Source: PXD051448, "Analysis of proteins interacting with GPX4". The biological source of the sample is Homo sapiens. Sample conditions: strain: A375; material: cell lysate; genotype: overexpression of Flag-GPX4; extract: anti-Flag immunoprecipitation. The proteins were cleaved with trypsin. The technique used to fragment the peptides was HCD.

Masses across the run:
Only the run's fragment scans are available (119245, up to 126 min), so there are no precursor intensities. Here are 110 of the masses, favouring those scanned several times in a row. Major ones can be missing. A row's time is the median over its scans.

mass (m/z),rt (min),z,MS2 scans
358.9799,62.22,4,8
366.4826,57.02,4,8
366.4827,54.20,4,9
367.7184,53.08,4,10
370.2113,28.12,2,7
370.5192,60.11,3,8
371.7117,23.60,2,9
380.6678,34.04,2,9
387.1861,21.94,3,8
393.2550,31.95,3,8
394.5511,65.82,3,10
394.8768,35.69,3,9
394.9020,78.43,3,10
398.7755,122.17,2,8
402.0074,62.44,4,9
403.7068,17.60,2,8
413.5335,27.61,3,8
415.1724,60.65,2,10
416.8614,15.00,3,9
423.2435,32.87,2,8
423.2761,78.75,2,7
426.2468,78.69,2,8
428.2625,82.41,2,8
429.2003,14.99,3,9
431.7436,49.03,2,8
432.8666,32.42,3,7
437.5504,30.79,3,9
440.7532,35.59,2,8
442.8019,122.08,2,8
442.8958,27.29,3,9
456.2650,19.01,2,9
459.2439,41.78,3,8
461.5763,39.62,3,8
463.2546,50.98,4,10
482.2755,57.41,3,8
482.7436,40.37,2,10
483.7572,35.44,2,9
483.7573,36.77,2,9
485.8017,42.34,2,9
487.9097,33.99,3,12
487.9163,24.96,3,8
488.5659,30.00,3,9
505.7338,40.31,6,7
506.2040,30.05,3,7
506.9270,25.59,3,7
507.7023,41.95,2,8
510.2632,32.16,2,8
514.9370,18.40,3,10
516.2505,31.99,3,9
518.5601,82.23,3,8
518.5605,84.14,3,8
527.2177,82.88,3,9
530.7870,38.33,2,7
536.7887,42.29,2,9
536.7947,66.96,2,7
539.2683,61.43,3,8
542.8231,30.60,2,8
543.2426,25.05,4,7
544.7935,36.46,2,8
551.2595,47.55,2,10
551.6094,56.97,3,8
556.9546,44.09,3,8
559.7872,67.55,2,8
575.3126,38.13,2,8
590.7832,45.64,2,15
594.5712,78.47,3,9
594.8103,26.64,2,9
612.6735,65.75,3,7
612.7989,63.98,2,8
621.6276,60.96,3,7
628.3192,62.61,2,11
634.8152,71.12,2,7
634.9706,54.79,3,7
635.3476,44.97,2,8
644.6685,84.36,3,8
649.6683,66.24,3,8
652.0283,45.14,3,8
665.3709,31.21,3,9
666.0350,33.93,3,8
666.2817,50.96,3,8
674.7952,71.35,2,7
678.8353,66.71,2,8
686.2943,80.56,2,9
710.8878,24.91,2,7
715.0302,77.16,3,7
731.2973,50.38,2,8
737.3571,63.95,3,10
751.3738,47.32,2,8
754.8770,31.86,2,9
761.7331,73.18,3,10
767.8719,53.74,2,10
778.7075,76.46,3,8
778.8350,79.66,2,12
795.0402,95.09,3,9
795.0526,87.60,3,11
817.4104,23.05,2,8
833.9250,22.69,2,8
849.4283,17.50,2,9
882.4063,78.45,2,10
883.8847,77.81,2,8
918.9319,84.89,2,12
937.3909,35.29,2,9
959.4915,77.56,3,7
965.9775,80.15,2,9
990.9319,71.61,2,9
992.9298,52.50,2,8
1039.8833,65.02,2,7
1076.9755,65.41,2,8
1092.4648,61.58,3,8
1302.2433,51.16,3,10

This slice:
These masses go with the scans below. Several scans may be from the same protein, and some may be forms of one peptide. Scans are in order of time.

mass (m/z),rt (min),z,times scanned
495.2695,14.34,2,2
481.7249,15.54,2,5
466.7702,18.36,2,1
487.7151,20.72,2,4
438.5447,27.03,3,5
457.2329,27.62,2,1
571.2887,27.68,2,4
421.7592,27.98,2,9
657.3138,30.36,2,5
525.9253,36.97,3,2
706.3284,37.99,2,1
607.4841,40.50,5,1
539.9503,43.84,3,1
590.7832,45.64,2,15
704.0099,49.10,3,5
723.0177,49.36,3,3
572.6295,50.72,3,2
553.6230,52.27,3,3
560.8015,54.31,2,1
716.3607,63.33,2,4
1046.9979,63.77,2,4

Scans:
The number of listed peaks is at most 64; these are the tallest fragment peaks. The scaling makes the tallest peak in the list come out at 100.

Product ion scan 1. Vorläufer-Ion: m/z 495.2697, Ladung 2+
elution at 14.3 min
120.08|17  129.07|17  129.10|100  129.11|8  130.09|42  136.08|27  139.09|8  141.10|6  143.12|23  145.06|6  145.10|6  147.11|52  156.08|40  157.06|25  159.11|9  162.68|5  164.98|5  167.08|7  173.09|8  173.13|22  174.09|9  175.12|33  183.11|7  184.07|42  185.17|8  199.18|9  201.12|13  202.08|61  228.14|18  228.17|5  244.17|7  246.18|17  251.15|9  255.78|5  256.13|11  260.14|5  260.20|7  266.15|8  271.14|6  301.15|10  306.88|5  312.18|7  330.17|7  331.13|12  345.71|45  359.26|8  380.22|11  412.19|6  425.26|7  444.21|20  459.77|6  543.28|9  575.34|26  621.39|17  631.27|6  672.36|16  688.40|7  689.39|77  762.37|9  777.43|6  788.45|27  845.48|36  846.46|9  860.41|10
Fragment ions:
| m/z | ion |
|---|---|
| 147.11 | y1 |
| 246.18 | y2 |
| 359.26 | y3 |
| 575.34 | y5 |
| 689.39 | y6 |
| 788.45 | y7 |
| 845.48 | y8 |
| 145.06 | b1 |
| 202.08 | b2 |
| 301.15 | b3 |
| 631.27 | b6 |
| 129.10 | y1-18 |
| 130.09 | y1-17 |
| 228.17 | y2-18 |
| 672.36 | y6-17 |
| 184.07 | b2-18 |
| 174.09 | a2 |
| 271.14 | int GVN |
| 330.17 | int SEL |
| 331.13 | int NSE |
| 444.21 | int NSEL |
Top candidate: [Carbamidomethyl]-SGVNSELVK (0.90)
Source protein: Protein DEK (DEK, P35659)

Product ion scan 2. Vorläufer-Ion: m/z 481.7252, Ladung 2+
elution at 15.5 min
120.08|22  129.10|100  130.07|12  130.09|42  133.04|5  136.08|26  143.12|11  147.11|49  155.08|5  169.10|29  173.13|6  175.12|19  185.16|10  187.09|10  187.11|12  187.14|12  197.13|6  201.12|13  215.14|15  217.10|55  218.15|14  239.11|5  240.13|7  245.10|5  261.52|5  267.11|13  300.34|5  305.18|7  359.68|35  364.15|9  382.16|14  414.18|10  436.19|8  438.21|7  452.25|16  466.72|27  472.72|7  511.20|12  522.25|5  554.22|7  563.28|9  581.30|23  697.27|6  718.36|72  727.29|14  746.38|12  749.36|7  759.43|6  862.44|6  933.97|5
Fragment ions:
| m/z | ion |
|---|---|
| 147.11 | y1 |
| 218.15 | y2 |
| 305.18 | y3 |
| 452.25 | y4 |
| 581.30 | y5 |
| 718.36 | y6 |
| 359.68 | y6^2+ |
| 245.10 | b2 |
| 382.16 | b3 |
| 511.20 | b4 |
| 129.10 | y1-18 |
| 130.09 | y1-17 |
| 201.12 | y2-17 |
| 563.28 | y5-18 |
| 364.15 | b3-18 |
| 727.29 | b6-18 |
| 217.10 | a2 |
| 472.72 | prec-18^2+ |
| 239.11 | int HE-28 |
| 267.11 | int HE |
| 414.18 | int HEF |
| 120.08 | imm F |
Top candidate: [Delta:H(2)C(2)]-SMHEFSAK (0.85)
Source protein: Phospholipid hydroperoxide glutathione peroxidase GPX4 (GPX4, P36969)

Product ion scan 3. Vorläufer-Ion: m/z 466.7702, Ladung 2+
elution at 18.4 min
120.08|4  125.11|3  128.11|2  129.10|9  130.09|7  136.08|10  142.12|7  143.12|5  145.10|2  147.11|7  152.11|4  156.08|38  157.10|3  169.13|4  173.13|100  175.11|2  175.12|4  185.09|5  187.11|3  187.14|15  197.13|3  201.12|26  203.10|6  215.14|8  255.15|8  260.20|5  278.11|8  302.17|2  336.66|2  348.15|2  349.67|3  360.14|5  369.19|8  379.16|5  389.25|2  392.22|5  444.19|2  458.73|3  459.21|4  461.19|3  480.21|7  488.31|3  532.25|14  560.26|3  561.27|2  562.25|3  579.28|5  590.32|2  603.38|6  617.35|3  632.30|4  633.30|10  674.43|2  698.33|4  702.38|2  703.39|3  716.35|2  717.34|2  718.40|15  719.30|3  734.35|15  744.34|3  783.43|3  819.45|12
Fragment ions:
| m/z | ion |
|---|---|
| 147.11 | y1 |
| 260.20 | y2 |
| 488.31 | y4 |
| 617.35 | y5 |
| 718.40 | y6 |
| 819.45 | y7 |
| 215.14 | b2 |
| 129.10 | y1-18 |
| 130.09 | y1-17 |
| 197.13 | b2-18 |
| 187.14 | a2 |
Top candidate: LTTEEVIK (0.99)
Source protein: Protein phosphatase 1G (PPM1G, O15355)

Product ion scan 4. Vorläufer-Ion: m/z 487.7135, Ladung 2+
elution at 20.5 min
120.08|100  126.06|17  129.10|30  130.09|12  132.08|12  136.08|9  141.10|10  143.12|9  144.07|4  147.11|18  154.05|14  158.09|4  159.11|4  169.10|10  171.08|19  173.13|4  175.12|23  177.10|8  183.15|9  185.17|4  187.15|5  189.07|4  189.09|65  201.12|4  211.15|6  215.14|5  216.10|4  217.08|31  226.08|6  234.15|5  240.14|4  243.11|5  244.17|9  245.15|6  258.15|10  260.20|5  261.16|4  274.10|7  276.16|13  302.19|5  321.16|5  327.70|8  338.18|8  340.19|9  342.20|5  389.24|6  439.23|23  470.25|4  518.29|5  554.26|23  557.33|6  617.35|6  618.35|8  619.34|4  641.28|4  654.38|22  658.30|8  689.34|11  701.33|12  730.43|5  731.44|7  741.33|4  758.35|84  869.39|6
Fragment ions:
| m/z | ion |
|---|---|
| 175.12 | y1 |
| 338.18 | y2 |
| 439.23 | y3 |
| 554.26 | y4 |
| 701.33 | y5 |
| 758.35 | y6 |
| 217.08 | b2 |
| 274.10 | b3 |
| 158.09 | y1-17 |
| 321.16 | y2-17 |
| 741.33 | y6-17 |
| 869.39 | y7-18 |
| 189.09 | a2 |
| 120.08 | imm F |
| 136.08 | imm Y |
Top candidate: SEGFDTYR (0.99)
Source protein: Proliferating cell nuclear antigen (PCNA, P12004)

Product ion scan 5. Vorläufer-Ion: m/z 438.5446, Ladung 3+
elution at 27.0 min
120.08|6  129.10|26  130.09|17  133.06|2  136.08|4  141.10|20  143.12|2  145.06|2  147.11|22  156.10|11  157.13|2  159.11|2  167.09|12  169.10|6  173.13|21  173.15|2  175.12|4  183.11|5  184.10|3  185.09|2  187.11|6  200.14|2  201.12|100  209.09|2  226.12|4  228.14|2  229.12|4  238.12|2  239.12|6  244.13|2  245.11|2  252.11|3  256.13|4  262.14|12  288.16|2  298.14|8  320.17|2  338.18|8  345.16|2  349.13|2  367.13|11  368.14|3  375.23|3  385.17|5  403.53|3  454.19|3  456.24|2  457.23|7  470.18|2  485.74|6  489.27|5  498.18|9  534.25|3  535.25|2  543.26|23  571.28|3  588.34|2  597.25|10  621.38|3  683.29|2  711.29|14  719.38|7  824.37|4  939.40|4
Fragment ions:
| m/z | ion |
|---|---|
| 147.11 | y1 |
| 262.14 | y2 |
| 375.23 | y3 |
| 489.27 | y4 |
| 588.34 | y5 |
| 719.38 | y6 |
| 457.23 | y7^2+ |
| 485.74 | y8^2+ |
| 543.26 | y9^2+ |
| 229.12 | b2 |
| 939.40 | b8 |
| 129.10 | y1-18 |
| 130.09 | y1-17 |
| 244.13 | y2-18 |
| 245.11 | y2-17 |
| 534.25 | y9-18^2+ |
| 201.12 | a2 |
| 200.14 | int NL-28 |
| 228.14 | int NL |
| 252.11 | int GH[Carbamidomethyl] |
| 345.16 | int MVN |
| 498.18 | int DGH[Carbamidomethyl]M |
Top candidate: DIDGH[Carbamidomethyl]MVNLDK (0.70)
Source protein: Phospholipid hydroperoxide glutathione peroxidase GPX4 (GPX4, P36969), if the peptide is right

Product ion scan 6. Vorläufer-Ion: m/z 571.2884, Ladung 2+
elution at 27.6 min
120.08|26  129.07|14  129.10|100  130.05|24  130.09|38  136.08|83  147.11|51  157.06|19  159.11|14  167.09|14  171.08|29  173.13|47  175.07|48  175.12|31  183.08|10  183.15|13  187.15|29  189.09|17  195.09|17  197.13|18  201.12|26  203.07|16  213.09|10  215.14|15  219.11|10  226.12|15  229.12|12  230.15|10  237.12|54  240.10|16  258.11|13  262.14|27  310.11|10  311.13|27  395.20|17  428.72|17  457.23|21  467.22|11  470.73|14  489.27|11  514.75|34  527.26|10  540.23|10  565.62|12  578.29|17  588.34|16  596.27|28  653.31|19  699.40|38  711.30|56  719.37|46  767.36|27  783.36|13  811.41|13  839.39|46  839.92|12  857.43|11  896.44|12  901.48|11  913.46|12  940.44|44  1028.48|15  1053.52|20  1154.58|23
Fragment ions:
| m/z | ion |
|---|---|
| 147.11 | y1 |
| 262.14 | y2 |
| 489.27 | y4 |
| 588.34 | y5 |
| 719.37 | y6 |
| 428.72 | y7^2+ |
| 913.46 | y8 |
| 457.23 | y8^2+ |
| 1028.48 | y9 |
| 514.75 | y9^2+ |
| 229.12 | b2 |
| 653.31 | b6 |
| 767.36 | b7 |
| 129.10 | y1-18 |
| 130.09 | y1-17 |
| 201.12 | a2 |
| 310.11 | int DGH |
Top candidate: IDGHMVNLDK (0.99)
Source protein: Phospholipid hydroperoxide glutathione peroxidase GPX4 (GPX4, P36969)

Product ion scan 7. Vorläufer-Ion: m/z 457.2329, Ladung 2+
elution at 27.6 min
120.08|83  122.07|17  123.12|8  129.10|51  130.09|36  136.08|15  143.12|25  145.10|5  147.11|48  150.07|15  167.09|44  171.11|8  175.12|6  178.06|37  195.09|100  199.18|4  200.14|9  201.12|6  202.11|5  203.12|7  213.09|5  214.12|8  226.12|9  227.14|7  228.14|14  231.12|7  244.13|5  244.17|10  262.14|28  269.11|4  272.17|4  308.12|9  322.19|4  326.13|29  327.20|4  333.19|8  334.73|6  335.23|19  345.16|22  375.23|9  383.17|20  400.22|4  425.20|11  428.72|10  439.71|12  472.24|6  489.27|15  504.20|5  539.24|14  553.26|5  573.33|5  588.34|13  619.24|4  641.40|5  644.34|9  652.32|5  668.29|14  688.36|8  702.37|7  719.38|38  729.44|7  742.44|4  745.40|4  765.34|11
Compared with scan 6, the neutral mass is about 228.11 Da lighter. Shared peaks include scan 6's y1, y2, y4, y5, y6 and y7^2+. Moved by the same mass: that scan's b6 to 425.20 (b4 here), b7 to 539.24 (b5 here).
Fragment ions:
| m/z | ion |
|---|---|
| 147.11 | y1 |
| 262.14 | y2 |
| 375.23 | y3 |
| 489.27 | y4 |
| 588.34 | y5 |
| 719.38 | y6 |
| 428.72 | y7^2+ |
| 195.09 | b2 |
| 326.13 | b3 |
| 425.20 | b4 |
| 539.24 | b5 |
| 652.32 | b6 |
| 129.10 | y1-18 |
| 130.09 | y1-17 |
| 244.13 | y2-18 |
| 472.24 | y4-17 |
| 308.12 | b3-18 |
| 167.09 | a2 |
| 200.14 | int NL-28 |
| 203.12 | int MV-28 |
| 214.12 | int VN |
| 228.14 | int NL |
| 231.12 | int MV |
| 269.11 | int HM |
| 327.20 | int VNL |
| 345.16 | int MVN |
Top candidate: GHMVNLDK (0.99)
Source protein: Phospholipid hydroperoxide glutathione peroxidase GPX4 (GPX4, P36969)

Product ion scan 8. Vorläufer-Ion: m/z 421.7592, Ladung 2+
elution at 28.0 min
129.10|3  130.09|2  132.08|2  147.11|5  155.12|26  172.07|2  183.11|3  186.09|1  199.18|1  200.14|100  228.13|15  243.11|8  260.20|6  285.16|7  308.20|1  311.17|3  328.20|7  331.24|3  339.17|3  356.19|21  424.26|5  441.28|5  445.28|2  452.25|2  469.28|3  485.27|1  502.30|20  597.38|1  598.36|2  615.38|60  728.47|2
Fragment ions:
| m/z | ion |
|---|---|
| 147.11 | y1 |
| 260.20 | y2 |
| 331.24 | y3 |
| 445.28 | y4 |
| 502.30 | y5 |
| 615.38 | y6 |
| 308.20 | y6^2+ |
| 728.47 | y7 |
| 228.13 | b2 |
| 129.10 | y1-18 |
| 130.09 | y1-17 |
| 485.27 | y5-17 |
| 598.36 | y6-17 |
| 200.14 | a2 |
| 172.07 | int GN |
| 186.09 | int NA |
| 243.11 | int GNA |
| 285.16 | int LGN |
| 356.19 | int LGNA |
Top candidate: [Carbamidomethyl]-GILGNAIK (0.85)
Source protein: Phospholipid hydroperoxide glutathione peroxidase GPX4 (GPX4, P36969)

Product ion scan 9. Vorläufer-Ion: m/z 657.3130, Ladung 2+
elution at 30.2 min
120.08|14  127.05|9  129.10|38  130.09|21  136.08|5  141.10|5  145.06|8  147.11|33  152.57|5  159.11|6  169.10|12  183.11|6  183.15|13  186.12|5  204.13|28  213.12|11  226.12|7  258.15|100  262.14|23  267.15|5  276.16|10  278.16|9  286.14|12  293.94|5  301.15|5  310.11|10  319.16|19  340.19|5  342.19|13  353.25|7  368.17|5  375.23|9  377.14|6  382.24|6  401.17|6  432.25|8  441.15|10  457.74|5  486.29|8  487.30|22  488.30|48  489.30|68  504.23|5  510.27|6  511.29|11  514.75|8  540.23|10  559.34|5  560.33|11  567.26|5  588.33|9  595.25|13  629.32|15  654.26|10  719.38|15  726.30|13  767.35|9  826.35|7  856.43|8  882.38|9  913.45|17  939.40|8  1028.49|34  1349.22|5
Relative to scan 6, the neutral mass is about 172.05 Da heavier. Shared peaks include that scan's y1, y2, y5, y6, y8, y9 and y9^2+. Moved by the same mass: scan 6's b2 to 401.17 (b3 here), b7 to 939.40 (b8 here).
Fragment ions:
| m/z | ion |
|---|---|
| 147.11 | y1 |
| 262.14 | y2 |
| 375.23 | y3 |
| 588.33 | y5 |
| 719.38 | y6 |
| 856.43 | y7 |
| 913.45 | y8 |
| 1028.49 | y9 |
| 514.75 | y9^2+ |
| 286.14 | b2 |
| 401.17 | b3 |
| 595.25 | b5 |
| 726.30 | b6 |
| 939.40 | b8 |
| 129.10 | y1-18 |
| 130.09 | y1-17 |
| 145.06 | a1 |
| 258.15 | a2 |
| 310.11 | int DGH |
| 441.15 | int DGHM |
Top candidate: [Carbamidomethyl]-DIDGHMVNLDK (0.65) or D[Carbamidomethyl]IDGHMVNLDK (0.05)
Too few site-determining ions to place the modification firmly.
Source protein: Phospholipid hydroperoxide glutathione peroxidase GPX4 (GPX4, P36969), if the peptide is right

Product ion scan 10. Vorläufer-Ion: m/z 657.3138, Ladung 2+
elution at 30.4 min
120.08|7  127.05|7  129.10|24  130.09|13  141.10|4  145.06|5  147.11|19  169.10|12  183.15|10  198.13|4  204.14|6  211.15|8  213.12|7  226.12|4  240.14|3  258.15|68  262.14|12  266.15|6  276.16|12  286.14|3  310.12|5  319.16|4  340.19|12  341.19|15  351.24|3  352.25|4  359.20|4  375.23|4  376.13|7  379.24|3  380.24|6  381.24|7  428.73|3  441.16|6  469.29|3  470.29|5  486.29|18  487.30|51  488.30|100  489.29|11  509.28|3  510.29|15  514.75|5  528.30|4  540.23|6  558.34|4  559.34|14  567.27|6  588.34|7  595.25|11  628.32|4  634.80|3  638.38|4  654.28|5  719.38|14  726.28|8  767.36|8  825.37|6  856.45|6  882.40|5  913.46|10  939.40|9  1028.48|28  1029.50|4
Compared with scan 6, this peptide measures about 172.05 Da heavier. The peaks in common include that scan's y1, y2, y5, y6, y7^2+, y8, y9 and y9^2+. Shifted by that mass: scan 6's b6 to 825.37 (b7 here), b7 to 939.40 (b8 here).
Fragment ions:
| m/z | ion |
|---|---|
| 147.11 | y1 |
| 262.14 | y2 |
| 375.23 | y3 |
| 588.34 | y5 |
| 719.38 | y6 |
| 856.45 | y7 |
| 428.73 | y7^2+ |
| 913.46 | y8 |
| 1028.48 | y9 |
| 514.75 | y9^2+ |
| 286.14 | b2 |
| 595.25 | b5 |
| 726.28 | b6 |
| 825.37 | b7 |
| 939.40 | b8 |
| 129.10 | y1-18 |
| 130.09 | y1-17 |
| 145.06 | a1 |
| 258.15 | a2 |
| 310.12 | int DGH |
| 441.16 | int DGHM |
Top candidate: [Carbamidomethyl]-DIDGHMVNLDK (0.60) or D[Carbamidomethyl]IDGHMVNLDK (0.10)
Too few site-determining ions to place the modification firmly.
Source protein: Phospholipid hydroperoxide glutathione peroxidase GPX4 (GPX4, P36969), if the peptide is right

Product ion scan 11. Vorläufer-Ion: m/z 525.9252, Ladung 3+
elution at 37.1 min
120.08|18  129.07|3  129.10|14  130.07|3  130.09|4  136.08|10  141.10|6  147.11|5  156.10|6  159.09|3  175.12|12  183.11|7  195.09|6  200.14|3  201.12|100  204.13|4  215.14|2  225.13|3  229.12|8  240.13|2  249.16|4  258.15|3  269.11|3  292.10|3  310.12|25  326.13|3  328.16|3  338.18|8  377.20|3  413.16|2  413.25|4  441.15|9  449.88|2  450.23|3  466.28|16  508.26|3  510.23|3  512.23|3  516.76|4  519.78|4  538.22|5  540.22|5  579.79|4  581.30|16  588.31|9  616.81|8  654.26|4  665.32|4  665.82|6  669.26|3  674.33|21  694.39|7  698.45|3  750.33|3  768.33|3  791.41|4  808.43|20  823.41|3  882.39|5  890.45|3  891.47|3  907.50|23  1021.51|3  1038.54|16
Fragment ions:
| m/z | ion |
|---|---|
| 175.12 | y1 |
| 338.18 | y2 |
| 466.28 | y3 |
| 581.30 | y4 |
| 694.39 | y5 |
| 808.43 | y6 |
| 907.50 | y7 |
| 1038.54 | y8 |
| 519.78 | y8^2+ |
| 588.31 | y9^2+ |
| 616.81 | y10^2+ |
| 674.33 | y11^2+ |
| 229.12 | b2 |
| 538.22 | b5 |
| 669.26 | b6 |
| 768.33 | b7 |
| 882.39 | b8 |
| 225.13 | y3-17^2+ |
| 791.41 | y6-17 |
| 1021.51 | y8-17 |
| 579.79 | y9-17^2+ |
| 665.32 | y11-18^2+ |
| 665.82 | y11-17^2+ |
| 326.13 | b3-18 |
| 750.33 | b7-18 |
| 201.12 | a2 |
| 510.23 | a5 |
| 195.09 | int GH |
| 269.11 | int HM |
| 310.12 | int DGH |
| 136.08 | imm Y |
Top candidate: DIDGHMVNLDKYR (0.99)
Source protein: Phospholipid hydroperoxide glutathione peroxidase GPX4 (GPX4, P36969)

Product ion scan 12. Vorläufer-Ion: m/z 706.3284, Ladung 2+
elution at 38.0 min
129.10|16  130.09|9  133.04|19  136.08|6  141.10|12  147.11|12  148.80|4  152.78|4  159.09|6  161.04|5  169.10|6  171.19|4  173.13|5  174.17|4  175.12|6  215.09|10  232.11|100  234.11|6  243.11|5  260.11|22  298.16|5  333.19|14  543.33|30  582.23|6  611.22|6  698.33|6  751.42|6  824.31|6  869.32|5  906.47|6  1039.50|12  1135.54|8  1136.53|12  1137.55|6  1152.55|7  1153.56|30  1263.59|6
Fragment ions:
| m/z | ion |
|---|---|
| 147.11 | y1 |
| 333.19 | y2 |
| 543.33 | y4 |
| 1152.55 | y10 |
| 260.11 | b2 |
| 869.32 | b8 |
| 129.10 | y1-18 |
| 130.09 | y1-17 |
| 133.04 | a1 |
| 232.11 | a2 |
| 159.09 | imm W |
Top candidate: C[Carbamidomethyl]VNGDDAHPLWK (0.90)
Source protein: Phospholipid hydroperoxide glutathione peroxidase GPX4 (GPX4, P36969)

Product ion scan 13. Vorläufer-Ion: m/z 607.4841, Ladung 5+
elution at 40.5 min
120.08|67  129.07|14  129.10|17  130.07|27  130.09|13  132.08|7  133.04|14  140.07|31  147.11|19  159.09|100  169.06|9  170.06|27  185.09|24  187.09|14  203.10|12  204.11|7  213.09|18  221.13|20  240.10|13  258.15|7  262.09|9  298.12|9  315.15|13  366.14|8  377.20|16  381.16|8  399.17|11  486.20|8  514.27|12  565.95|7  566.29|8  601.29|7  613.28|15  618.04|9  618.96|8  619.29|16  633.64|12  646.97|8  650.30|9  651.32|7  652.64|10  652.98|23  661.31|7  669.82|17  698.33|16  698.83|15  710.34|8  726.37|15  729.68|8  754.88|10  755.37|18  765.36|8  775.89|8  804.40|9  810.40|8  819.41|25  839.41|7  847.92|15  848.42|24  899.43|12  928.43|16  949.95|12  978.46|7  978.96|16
Fragment ions:
| m/z | ion |
|---|---|
| 147.11 | y1 |
| 377.20 | y3 |
| 514.27 | y4 |
| 651.32 | y5 |
| 765.36 | y6 |
| 601.29 | y10^2+ |
| 669.82 | y11^2+ |
| 726.37 | y12^2+ |
| 775.89 | y13^2+ |
| 819.41 | y14^2+ |
| 899.43 | y15^2+ |
| 949.95 | y16^2+ |
| 633.64 | y16^3+ |
| 129.10 | y1-18 |
| 130.09 | y1-17 |
| 258.15 | y2-18 |
| 661.31 | y11-17^2+ |
| 698.33 | b6-18 |
| 120.08 | imm F |
| 133.04 | imm C(cam) |
| 159.09 | imm W |
Top candidate: KSNWEAGNTFTC[Carbamidomethyl]SVLHEGLHNHHTEK (0.90)

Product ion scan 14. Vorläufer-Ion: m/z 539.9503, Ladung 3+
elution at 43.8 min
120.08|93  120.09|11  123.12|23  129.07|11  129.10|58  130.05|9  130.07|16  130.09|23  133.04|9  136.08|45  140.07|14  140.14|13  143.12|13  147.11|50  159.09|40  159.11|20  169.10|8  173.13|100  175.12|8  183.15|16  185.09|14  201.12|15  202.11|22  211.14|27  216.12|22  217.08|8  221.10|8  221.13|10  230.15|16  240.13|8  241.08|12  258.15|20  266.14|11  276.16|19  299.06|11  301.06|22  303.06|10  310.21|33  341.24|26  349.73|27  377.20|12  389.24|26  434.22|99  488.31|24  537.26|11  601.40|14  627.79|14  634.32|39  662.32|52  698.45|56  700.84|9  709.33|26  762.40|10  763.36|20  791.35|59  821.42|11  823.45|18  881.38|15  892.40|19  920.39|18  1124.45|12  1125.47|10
Fragment ions:
| m/z | ion |
|---|---|
| 147.11 | y1 |
| 276.16 | y2 |
| 389.24 | y3 |
| 488.31 | y4 |
| 601.40 | y5 |
| 698.45 | y6 |
| 349.73 | y6^2+ |
| 377.20 | b2 |
| 434.22 | b3 |
| 266.14 | b4^2+ |
| 662.32 | b5 |
| 791.35 | b6 |
| 920.39 | b7 |
| 129.10 | y1-18 |
| 130.09 | y1-17 |
| 258.15 | y2-18 |
| 634.32 | a5 |
| 763.36 | a6 |
| 892.40 | a7 |
| 310.21 | int PLV |
| 136.08 | imm Y |
Top candidate: [Carbamidomethyl]-RYGPMEEPLVIEK (0.70)
Source protein: Phospholipid hydroperoxide glutathione peroxidase GPX4 (GPX4, P36969), if the peptide is right

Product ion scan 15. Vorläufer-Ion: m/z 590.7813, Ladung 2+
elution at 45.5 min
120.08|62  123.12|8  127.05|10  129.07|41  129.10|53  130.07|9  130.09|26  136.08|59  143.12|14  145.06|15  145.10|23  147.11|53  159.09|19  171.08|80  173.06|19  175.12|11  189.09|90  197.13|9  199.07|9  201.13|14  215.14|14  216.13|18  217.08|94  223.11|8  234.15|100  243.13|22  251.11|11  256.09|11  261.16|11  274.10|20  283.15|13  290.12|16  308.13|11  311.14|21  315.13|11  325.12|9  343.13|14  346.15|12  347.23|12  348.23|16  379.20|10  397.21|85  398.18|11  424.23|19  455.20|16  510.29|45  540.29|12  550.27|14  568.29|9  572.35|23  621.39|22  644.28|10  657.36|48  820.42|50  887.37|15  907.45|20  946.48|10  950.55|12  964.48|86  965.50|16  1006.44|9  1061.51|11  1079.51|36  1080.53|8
Fragment ions:
| m/z | ion |
|---|---|
| 147.11 | y1 |
| 234.15 | y2 |
| 397.21 | y3 |
| 510.29 | y4 |
| 657.36 | y5 |
| 820.42 | y6 |
| 907.45 | y7 |
| 964.48 | y8 |
| 1079.51 | y9 |
| 217.08 | b2 |
| 274.10 | b3 |
| 129.10 | y1-18 |
| 130.09 | y1-17 |
| 216.13 | y2-18 |
| 199.07 | b2-18 |
| 256.09 | b3-18 |
| 343.13 | b4-18 |
| 189.09 | a2 |
| 127.05 | int GS-18 |
| 145.06 | int GS |
| 173.06 | int DG |
| 223.11 | int SY-28 |
| 251.11 | int SY |
| 283.15 | int YF-28 |
| 290.12 | int GSY-18 |
| 308.13 | int GSY |
| 311.14 | int YF |
| 424.23 | int YFL |
| 120.08 | imm F |
| 136.08 | imm Y |
Top candidate: TDGSYFLYSK (0.99)

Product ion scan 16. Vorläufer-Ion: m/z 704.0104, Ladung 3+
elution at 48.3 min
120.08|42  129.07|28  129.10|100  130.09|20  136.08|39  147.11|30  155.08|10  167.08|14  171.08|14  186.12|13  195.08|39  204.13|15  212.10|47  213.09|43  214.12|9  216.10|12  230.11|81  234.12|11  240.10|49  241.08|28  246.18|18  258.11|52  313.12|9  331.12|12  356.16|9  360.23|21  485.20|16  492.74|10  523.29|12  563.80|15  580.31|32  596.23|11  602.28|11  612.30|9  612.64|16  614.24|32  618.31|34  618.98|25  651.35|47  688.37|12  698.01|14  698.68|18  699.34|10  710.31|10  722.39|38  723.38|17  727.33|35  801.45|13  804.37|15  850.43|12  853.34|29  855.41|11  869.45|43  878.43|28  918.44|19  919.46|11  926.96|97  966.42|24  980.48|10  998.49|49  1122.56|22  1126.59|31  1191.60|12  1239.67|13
Fragment ions:
| m/z | ion |
|---|---|
| 147.11 | y1 |
| 246.18 | y2 |
| 360.23 | y3 |
| 523.29 | y4 |
| 580.31 | y5 |
| 651.35 | y6 |
| 722.39 | y7 |
| 869.45 | y8 |
| 998.49 | y9 |
| 1126.59 | y10 |
| 563.80 | y10^2+ |
| 1239.67 | y11 |
| 878.43 | y16^2+ |
| 926.96 | y17^2+ |
| 618.31 | y17^3+ |
| 258.11 | b2 |
| 129.10 | y1-18 |
| 130.09 | y1-17 |
| 980.48 | y9-18 |
| 918.44 | y17-17^2+ |
| 240.10 | b2-18 |
| 241.08 | b2-17 |
| 596.23 | b6-17 |
| 853.34 | b8-18 |
| 966.42 | b9-18 |
| 230.11 | a2 |
| 698.01 | prec-18^3+ |
| 129.07 | int AG |
| 155.08 | int PG |
| 186.12 | int NV-28 |
| 214.12 | int NV |
| 313.12 | int SNE-18 |
| 331.12 | int SNE |
| 356.16 | int PGSN |
| 485.20 | int PGSNE |
| 614.24 | int PGSNEE |
| 120.08 | imm F |
| 136.08 | imm Y |
Top candidate: QEPGSNEEIKEFAAGYNVK (0.99)
Source protein: Phospholipid hydroperoxide glutathione peroxidase GPX4 (GPX4, P36969)

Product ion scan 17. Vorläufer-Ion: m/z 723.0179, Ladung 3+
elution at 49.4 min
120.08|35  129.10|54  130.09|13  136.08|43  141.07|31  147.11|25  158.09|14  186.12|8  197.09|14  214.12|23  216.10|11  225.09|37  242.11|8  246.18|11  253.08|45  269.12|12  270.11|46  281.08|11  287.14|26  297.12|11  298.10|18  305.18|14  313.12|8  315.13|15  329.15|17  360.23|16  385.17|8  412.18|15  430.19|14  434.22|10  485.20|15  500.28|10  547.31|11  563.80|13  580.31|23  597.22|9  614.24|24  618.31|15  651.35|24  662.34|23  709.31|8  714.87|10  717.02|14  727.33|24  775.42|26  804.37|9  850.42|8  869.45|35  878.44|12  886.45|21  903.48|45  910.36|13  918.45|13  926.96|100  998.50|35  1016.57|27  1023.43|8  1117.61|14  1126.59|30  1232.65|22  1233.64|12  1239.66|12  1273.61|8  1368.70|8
Relative to scan 16, this peptide measures about 57.02 Da heavier. Shared peaks include scan 16's y6, y8, y9, y10, y10^2+, y11, y16^2+ and y17^2+. Shifted by that mass: scan 16's b2 to 315.13.
Fragment ions:
| m/z | ion |
|---|---|
| 147.11 | y1 |
| 246.18 | y2 |
| 360.23 | y3 |
| 580.31 | y5 |
| 651.35 | y6 |
| 869.45 | y8 |
| 998.50 | y9 |
| 1126.59 | y10 |
| 563.80 | y10^2+ |
| 1239.66 | y11 |
| 878.44 | y16^2+ |
| 926.96 | y17^2+ |
| 315.13 | b2 |
| 412.18 | b3 |
| 129.10 | y1-18 |
| 130.09 | y1-17 |
| 918.45 | y17-17^2+ |
| 297.12 | b2-18 |
| 298.10 | b2-17 |
| 910.36 | b8-18 |
| 1023.43 | b9-18 |
| 158.09 | a1 |
| 287.14 | a2 |
| 717.02 | prec-18^3+ |
| 186.12 | int NV-28 |
| 214.12 | int NV |
| 242.11 | int PGS |
| 485.20 | int PGSNE |
| 614.24 | int PGSNEE |
| 120.08 | imm F |
| 136.08 | imm Y |
Top candidate: [Carbamidomethyl]-QEPGSNEEIKEFAAGYNVK (0.65) or QE[Carbamidomethyl]PGSNEEIKEFAAGYNVK (0.10)
Too few site-determining ions to place the modification firmly.
Source protein: Phospholipid hydroperoxide glutathione peroxidase GPX4 (GPX4, P36969), if the peptide is right

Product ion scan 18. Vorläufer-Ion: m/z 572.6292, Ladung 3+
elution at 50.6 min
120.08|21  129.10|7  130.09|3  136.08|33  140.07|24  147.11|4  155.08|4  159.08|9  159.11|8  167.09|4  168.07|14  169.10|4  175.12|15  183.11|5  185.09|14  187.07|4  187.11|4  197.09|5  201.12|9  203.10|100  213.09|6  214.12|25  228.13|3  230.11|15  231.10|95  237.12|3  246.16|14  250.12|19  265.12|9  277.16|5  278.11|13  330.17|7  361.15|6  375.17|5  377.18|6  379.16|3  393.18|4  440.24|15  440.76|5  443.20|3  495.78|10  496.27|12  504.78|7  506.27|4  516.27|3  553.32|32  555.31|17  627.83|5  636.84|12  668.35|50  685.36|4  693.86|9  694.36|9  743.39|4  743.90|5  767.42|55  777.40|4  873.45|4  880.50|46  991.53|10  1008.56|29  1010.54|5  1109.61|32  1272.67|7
Fragment ions:
| m/z | ion |
|---|---|
| 175.12 | y1 |
| 246.16 | y2 |
| 440.24 | y3 |
| 553.32 | y4 |
| 277.16 | y4^2+ |
| 668.35 | y5 |
| 767.42 | y6 |
| 880.50 | y7 |
| 440.76 | y7^2+ |
| 1008.56 | y8 |
| 504.78 | y8^2+ |
| 1109.61 | y9 |
| 555.31 | y9^2+ |
| 1272.67 | y10 |
| 636.84 | y10^2+ |
| 693.86 | y11^2+ |
| 743.39 | y12^2+ |
| 231.10 | b2 |
| 330.17 | b3 |
| 991.53 | y8-17 |
| 495.78 | y8-18^2+ |
| 496.27 | y8-17^2+ |
| 627.83 | y10-18^2+ |
| 213.09 | b2-18 |
| 203.10 | a2 |
| 214.12 | int VN |
| 230.11 | int TQ |
| 237.12 | int YT-28 |
| 250.12 | int NY-28 |
| 265.12 | int YT |
| 278.11 | int NY |
| 361.15 | int NYT-18 |
| 375.17 | int YTQ-18 |
| 377.18 | int VNY |
| 379.16 | int NYT |
| 393.18 | int YTQ |
| 136.08 | imm Y |
| 743.90 | y12^2+ iso1 |
Top candidate: TEVNYTQLVDLH[Carbamidomethyl]AR (0.90)
Source protein: Phospholipid hydroperoxide glutathione peroxidase GPX4 (GPX4, P36969)

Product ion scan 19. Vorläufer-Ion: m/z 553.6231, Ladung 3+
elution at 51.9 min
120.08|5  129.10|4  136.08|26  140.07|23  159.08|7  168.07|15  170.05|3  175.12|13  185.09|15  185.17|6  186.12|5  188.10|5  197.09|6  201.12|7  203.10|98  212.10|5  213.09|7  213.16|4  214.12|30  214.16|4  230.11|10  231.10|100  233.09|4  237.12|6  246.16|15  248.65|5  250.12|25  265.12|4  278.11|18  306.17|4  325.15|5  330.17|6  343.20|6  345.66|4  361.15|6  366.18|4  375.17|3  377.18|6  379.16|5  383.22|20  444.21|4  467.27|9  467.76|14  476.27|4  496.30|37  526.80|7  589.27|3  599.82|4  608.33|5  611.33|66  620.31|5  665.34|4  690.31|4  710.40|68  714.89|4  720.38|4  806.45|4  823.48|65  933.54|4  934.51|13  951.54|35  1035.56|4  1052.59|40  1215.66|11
Compared with scan 18, this peptide measures about 57.02 Da lighter. Shared peaks include that scan's b2, b3, y1 and y2. Shifted by that mass, divided by the ion's charge: scan 18's y3 to 383.22, y4 to 496.30, y4^2+ to 248.65, y5 to 611.33, y6 to 710.40.
Fragment ions:
| m/z | ion |
|---|---|
| 175.12 | y1 |
| 246.16 | y2 |
| 383.22 | y3 |
| 496.30 | y4 |
| 248.65 | y4^2+ |
| 611.33 | y5 |
| 306.17 | y5^2+ |
| 710.40 | y6 |
| 823.48 | y7 |
| 951.54 | y8 |
| 476.27 | y8^2+ |
| 1052.59 | y9 |
| 526.80 | y9^2+ |
| 1215.66 | y10 |
| 608.33 | y10^2+ |
| 714.89 | y12^2+ |
| 231.10 | b2 |
| 330.17 | b3 |
| 444.21 | b4 |
| 806.45 | y7-17 |
| 934.51 | y8-17 |
| 467.27 | y8-18^2+ |
| 467.76 | y8-17^2+ |
| 1035.56 | y9-17 |
| 599.82 | y10-17^2+ |
| 213.09 | b2-18 |
| 589.27 | b5-18 |
| 690.31 | b6-18 |
| 203.10 | a2 |
| 185.17 | int LV-28 |
| 186.12 | int VN-28 |
| 212.10 | int TQ-18 |
| 213.16 | int LV |
| 214.12 | int VN |
| 230.11 | int TQ |
| 237.12 | int YT-28 |
| 250.12 | int NY-28 |
| 265.12 | int YT |
| 278.11 | int NY |
| 343.20 | int TQL |
| 361.15 | int NYT-18 |
| 377.18 | int VNY |
| 379.16 | int NYT |
| 136.08 | imm Y |
Top candidate: TEVNYTQLVDLHAR (0.99)
Source protein: Phospholipid hydroperoxide glutathione peroxidase GPX4 (GPX4, P36969)

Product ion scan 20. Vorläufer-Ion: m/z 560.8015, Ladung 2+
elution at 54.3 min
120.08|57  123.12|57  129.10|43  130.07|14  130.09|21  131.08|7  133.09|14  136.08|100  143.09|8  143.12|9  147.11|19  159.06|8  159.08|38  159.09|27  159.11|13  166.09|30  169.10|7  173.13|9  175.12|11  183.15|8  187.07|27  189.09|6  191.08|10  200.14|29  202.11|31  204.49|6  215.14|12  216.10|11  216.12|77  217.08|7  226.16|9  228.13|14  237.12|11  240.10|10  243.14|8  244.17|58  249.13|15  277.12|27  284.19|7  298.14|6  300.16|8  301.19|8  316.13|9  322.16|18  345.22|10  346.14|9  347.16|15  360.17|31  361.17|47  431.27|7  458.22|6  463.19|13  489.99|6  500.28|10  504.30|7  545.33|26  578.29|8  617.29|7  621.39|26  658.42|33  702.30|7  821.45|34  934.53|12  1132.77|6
Fragment ions:
| m/z | ion |
|---|---|
| 147.11 | y1 |
| 244.17 | y2 |
| 345.22 | y3 |
| 545.33 | y5 |
| 658.42 | y6 |
| 821.45 | y7 |
| 934.53 | y8 |
| 187.07 | b2 |
| 300.16 | b3 |
| 463.19 | b4 |
| 129.10 | y1-18 |
| 130.09 | y1-17 |
| 226.16 | y2-18 |
| 159.08 | a2 |
Top candidate: DALM[Dioxidation]ISLTPK (0.90)

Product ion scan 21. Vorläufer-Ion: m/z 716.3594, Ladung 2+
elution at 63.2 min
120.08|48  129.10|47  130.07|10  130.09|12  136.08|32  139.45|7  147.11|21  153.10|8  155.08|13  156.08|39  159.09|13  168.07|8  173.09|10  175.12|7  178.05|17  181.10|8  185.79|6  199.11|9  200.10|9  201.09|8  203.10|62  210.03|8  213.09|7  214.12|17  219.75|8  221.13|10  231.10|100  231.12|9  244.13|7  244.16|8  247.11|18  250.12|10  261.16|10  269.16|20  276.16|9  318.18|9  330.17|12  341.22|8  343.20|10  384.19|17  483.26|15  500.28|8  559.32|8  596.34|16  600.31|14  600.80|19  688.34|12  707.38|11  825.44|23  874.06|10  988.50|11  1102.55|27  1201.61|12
Relative to scan 19, this peptide measures about 227.14 Da lighter. Shared peaks include that scan's b2 and b3. Moved by the same mass: that scan's y3 to 156.08 (y1 here), y4 to 269.16 (y2 here), y5 to 384.19 (y3 here), y6 to 483.26 (y4 here), y7 to 596.34 (y5 here).
Fragment ions:
| m/z | ion |
|---|---|
| 156.08 | y1 |
| 269.16 | y2 |
| 384.19 | y3 |
| 483.26 | y4 |
| 596.34 | y5 |
| 825.44 | y7 |
| 988.50 | y8 |
| 1102.55 | y9 |
| 1201.61 | y10 |
| 231.10 | b2 |
| 330.17 | b3 |
| 707.38 | y6-17 |
| 213.09 | b2-18 |
| 203.10 | a2 |
| 214.12 | int VN |
| 341.22 | int QLV |
| 136.08 | imm Y |
Top candidate: TEVNYTQLVDLH (0.99)
Source protein: Phospholipid hydroperoxide glutathione peroxidase GPX4 (GPX4, P36969)

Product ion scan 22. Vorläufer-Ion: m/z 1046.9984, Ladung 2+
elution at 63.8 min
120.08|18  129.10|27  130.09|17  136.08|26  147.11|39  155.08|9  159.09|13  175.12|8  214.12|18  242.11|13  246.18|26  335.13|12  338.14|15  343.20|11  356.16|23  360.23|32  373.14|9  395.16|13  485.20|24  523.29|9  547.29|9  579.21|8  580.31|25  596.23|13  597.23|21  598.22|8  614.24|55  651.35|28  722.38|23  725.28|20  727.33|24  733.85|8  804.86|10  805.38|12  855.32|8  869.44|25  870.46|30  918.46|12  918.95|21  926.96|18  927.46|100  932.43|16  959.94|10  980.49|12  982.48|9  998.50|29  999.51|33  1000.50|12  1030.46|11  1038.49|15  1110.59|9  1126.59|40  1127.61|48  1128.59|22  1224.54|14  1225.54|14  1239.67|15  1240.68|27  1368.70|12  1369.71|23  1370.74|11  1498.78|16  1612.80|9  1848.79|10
Relative to scan 16, the neutral mass is about 17.03 Da lighter. The peaks in common include that scan's y5, y6, y7, y8, y9, y10, y11 and y17^2+.
Fragment ions:
| m/z | ion |
|---|---|
| 147.11 | y1 |
| 246.18 | y2 |
| 360.23 | y3 |
| 523.29 | y4 |
| 580.31 | y5 |
| 651.35 | y6 |
| 722.38 | y7 |
| 869.44 | y8 |
| 998.50 | y9 |
| 1126.59 | y10 |
| 1239.67 | y11 |
| 926.96 | y17^2+ |
| 395.16 | b4 |
| 596.23 | b6 |
| 725.28 | b7 |
| 1224.54 | b11 |
| 129.10 | y1-18 |
| 130.09 | y1-17 |
| 343.20 | y3-17 |
| 980.49 | y9-18 |
| 982.48 | y18-18^2+ |
| 579.21 | b6-17 |
| 1038.49 | prec-17^2+ |
| 155.08 | int PG |
| 214.12 | int NV |
| 242.11 | int PGS |
| 335.13 | int GYN |
| 356.16 | int PGSN |
| 373.14 | int NEE |
| 485.20 | int PGSNE |
| 614.24 | int PGSNEE |
| 120.08 | imm F |
| 136.08 | imm Y |
| 999.51 | y9 iso1 |
| 1127.61 | y10 iso1 |
| 1225.54 | b11 iso1 |
Top candidate: [Gln->pyro-Glu]-QEPGSNEEIKEFAAGYNVK (0.99)
Source protein: Phospholipid hydroperoxide glutathione peroxidase GPX4 (GPX4, P36969)

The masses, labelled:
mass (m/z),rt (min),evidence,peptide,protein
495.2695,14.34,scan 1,[Carbamidomethyl]-SGVNSELVK,DEK
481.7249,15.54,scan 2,[Delta:H(2)C(2)]-SMHEFSAK,GPX4
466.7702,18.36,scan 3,LTTEEVIK,PPM1G
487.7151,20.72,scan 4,SEGFDTYR,PCNA
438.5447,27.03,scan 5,DIDGH[Carbamidomethyl]MVNLDK (uncertain),"GPX4, if the peptide is right"
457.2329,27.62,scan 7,GHMVNLDK,GPX4
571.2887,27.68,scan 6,IDGHMVNLDK,GPX4
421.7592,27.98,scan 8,[Carbamidomethyl]-GILGNAIK,GPX4
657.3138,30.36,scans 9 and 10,[Carbamidomethyl]-DIDGHMVNLDK (uncertain),"GPX4, if the peptide is right"
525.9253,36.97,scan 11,DIDGHMVNLDKYR,GPX4
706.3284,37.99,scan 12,C[Carbamidomethyl]VNGDDAHPLWK,GPX4
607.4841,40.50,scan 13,KSNWEAGNTFTC[Carbamidomethyl]SVLHEGLHNHHTEK,-
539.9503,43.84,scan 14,[Carbamidomethyl]-RYGPMEEPLVIEK (uncertain),"GPX4, if the peptide is right"
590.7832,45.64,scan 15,TDGSYFLYSK,-
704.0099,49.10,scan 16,QEPGSNEEIKEFAAGYNVK,GPX4
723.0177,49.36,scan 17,[Carbamidomethyl]-QEPGSNEEIKEFAAGYNVK (uncertain),"GPX4, if the peptide is right"
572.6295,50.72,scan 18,TEVNYTQLVDLH[Carbamidomethyl]AR,GPX4
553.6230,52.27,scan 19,TEVNYTQLVDLHAR,GPX4
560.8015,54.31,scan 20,DALM[Dioxidation]ISLTPK,-
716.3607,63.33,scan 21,TEVNYTQLVDLH,GPX4
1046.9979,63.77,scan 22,[Gln->pyro-Glu]-QEPGSNEEIKEFAAGYNVK,GPX4

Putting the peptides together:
- Scans 2, 6, 7, 8, 11, 12, 16, 18, 19, 21 and 22: 9 peptides of Phospholipid hydroperoxide glutathione peroxidase GPX4 (GPX4, P36969). These scans cover residues 40-60, 76-89, 108-126, 134-145 and 155-162 of its 197 residues. Scans 5, 9, 10, 14 and 17 may belong here too.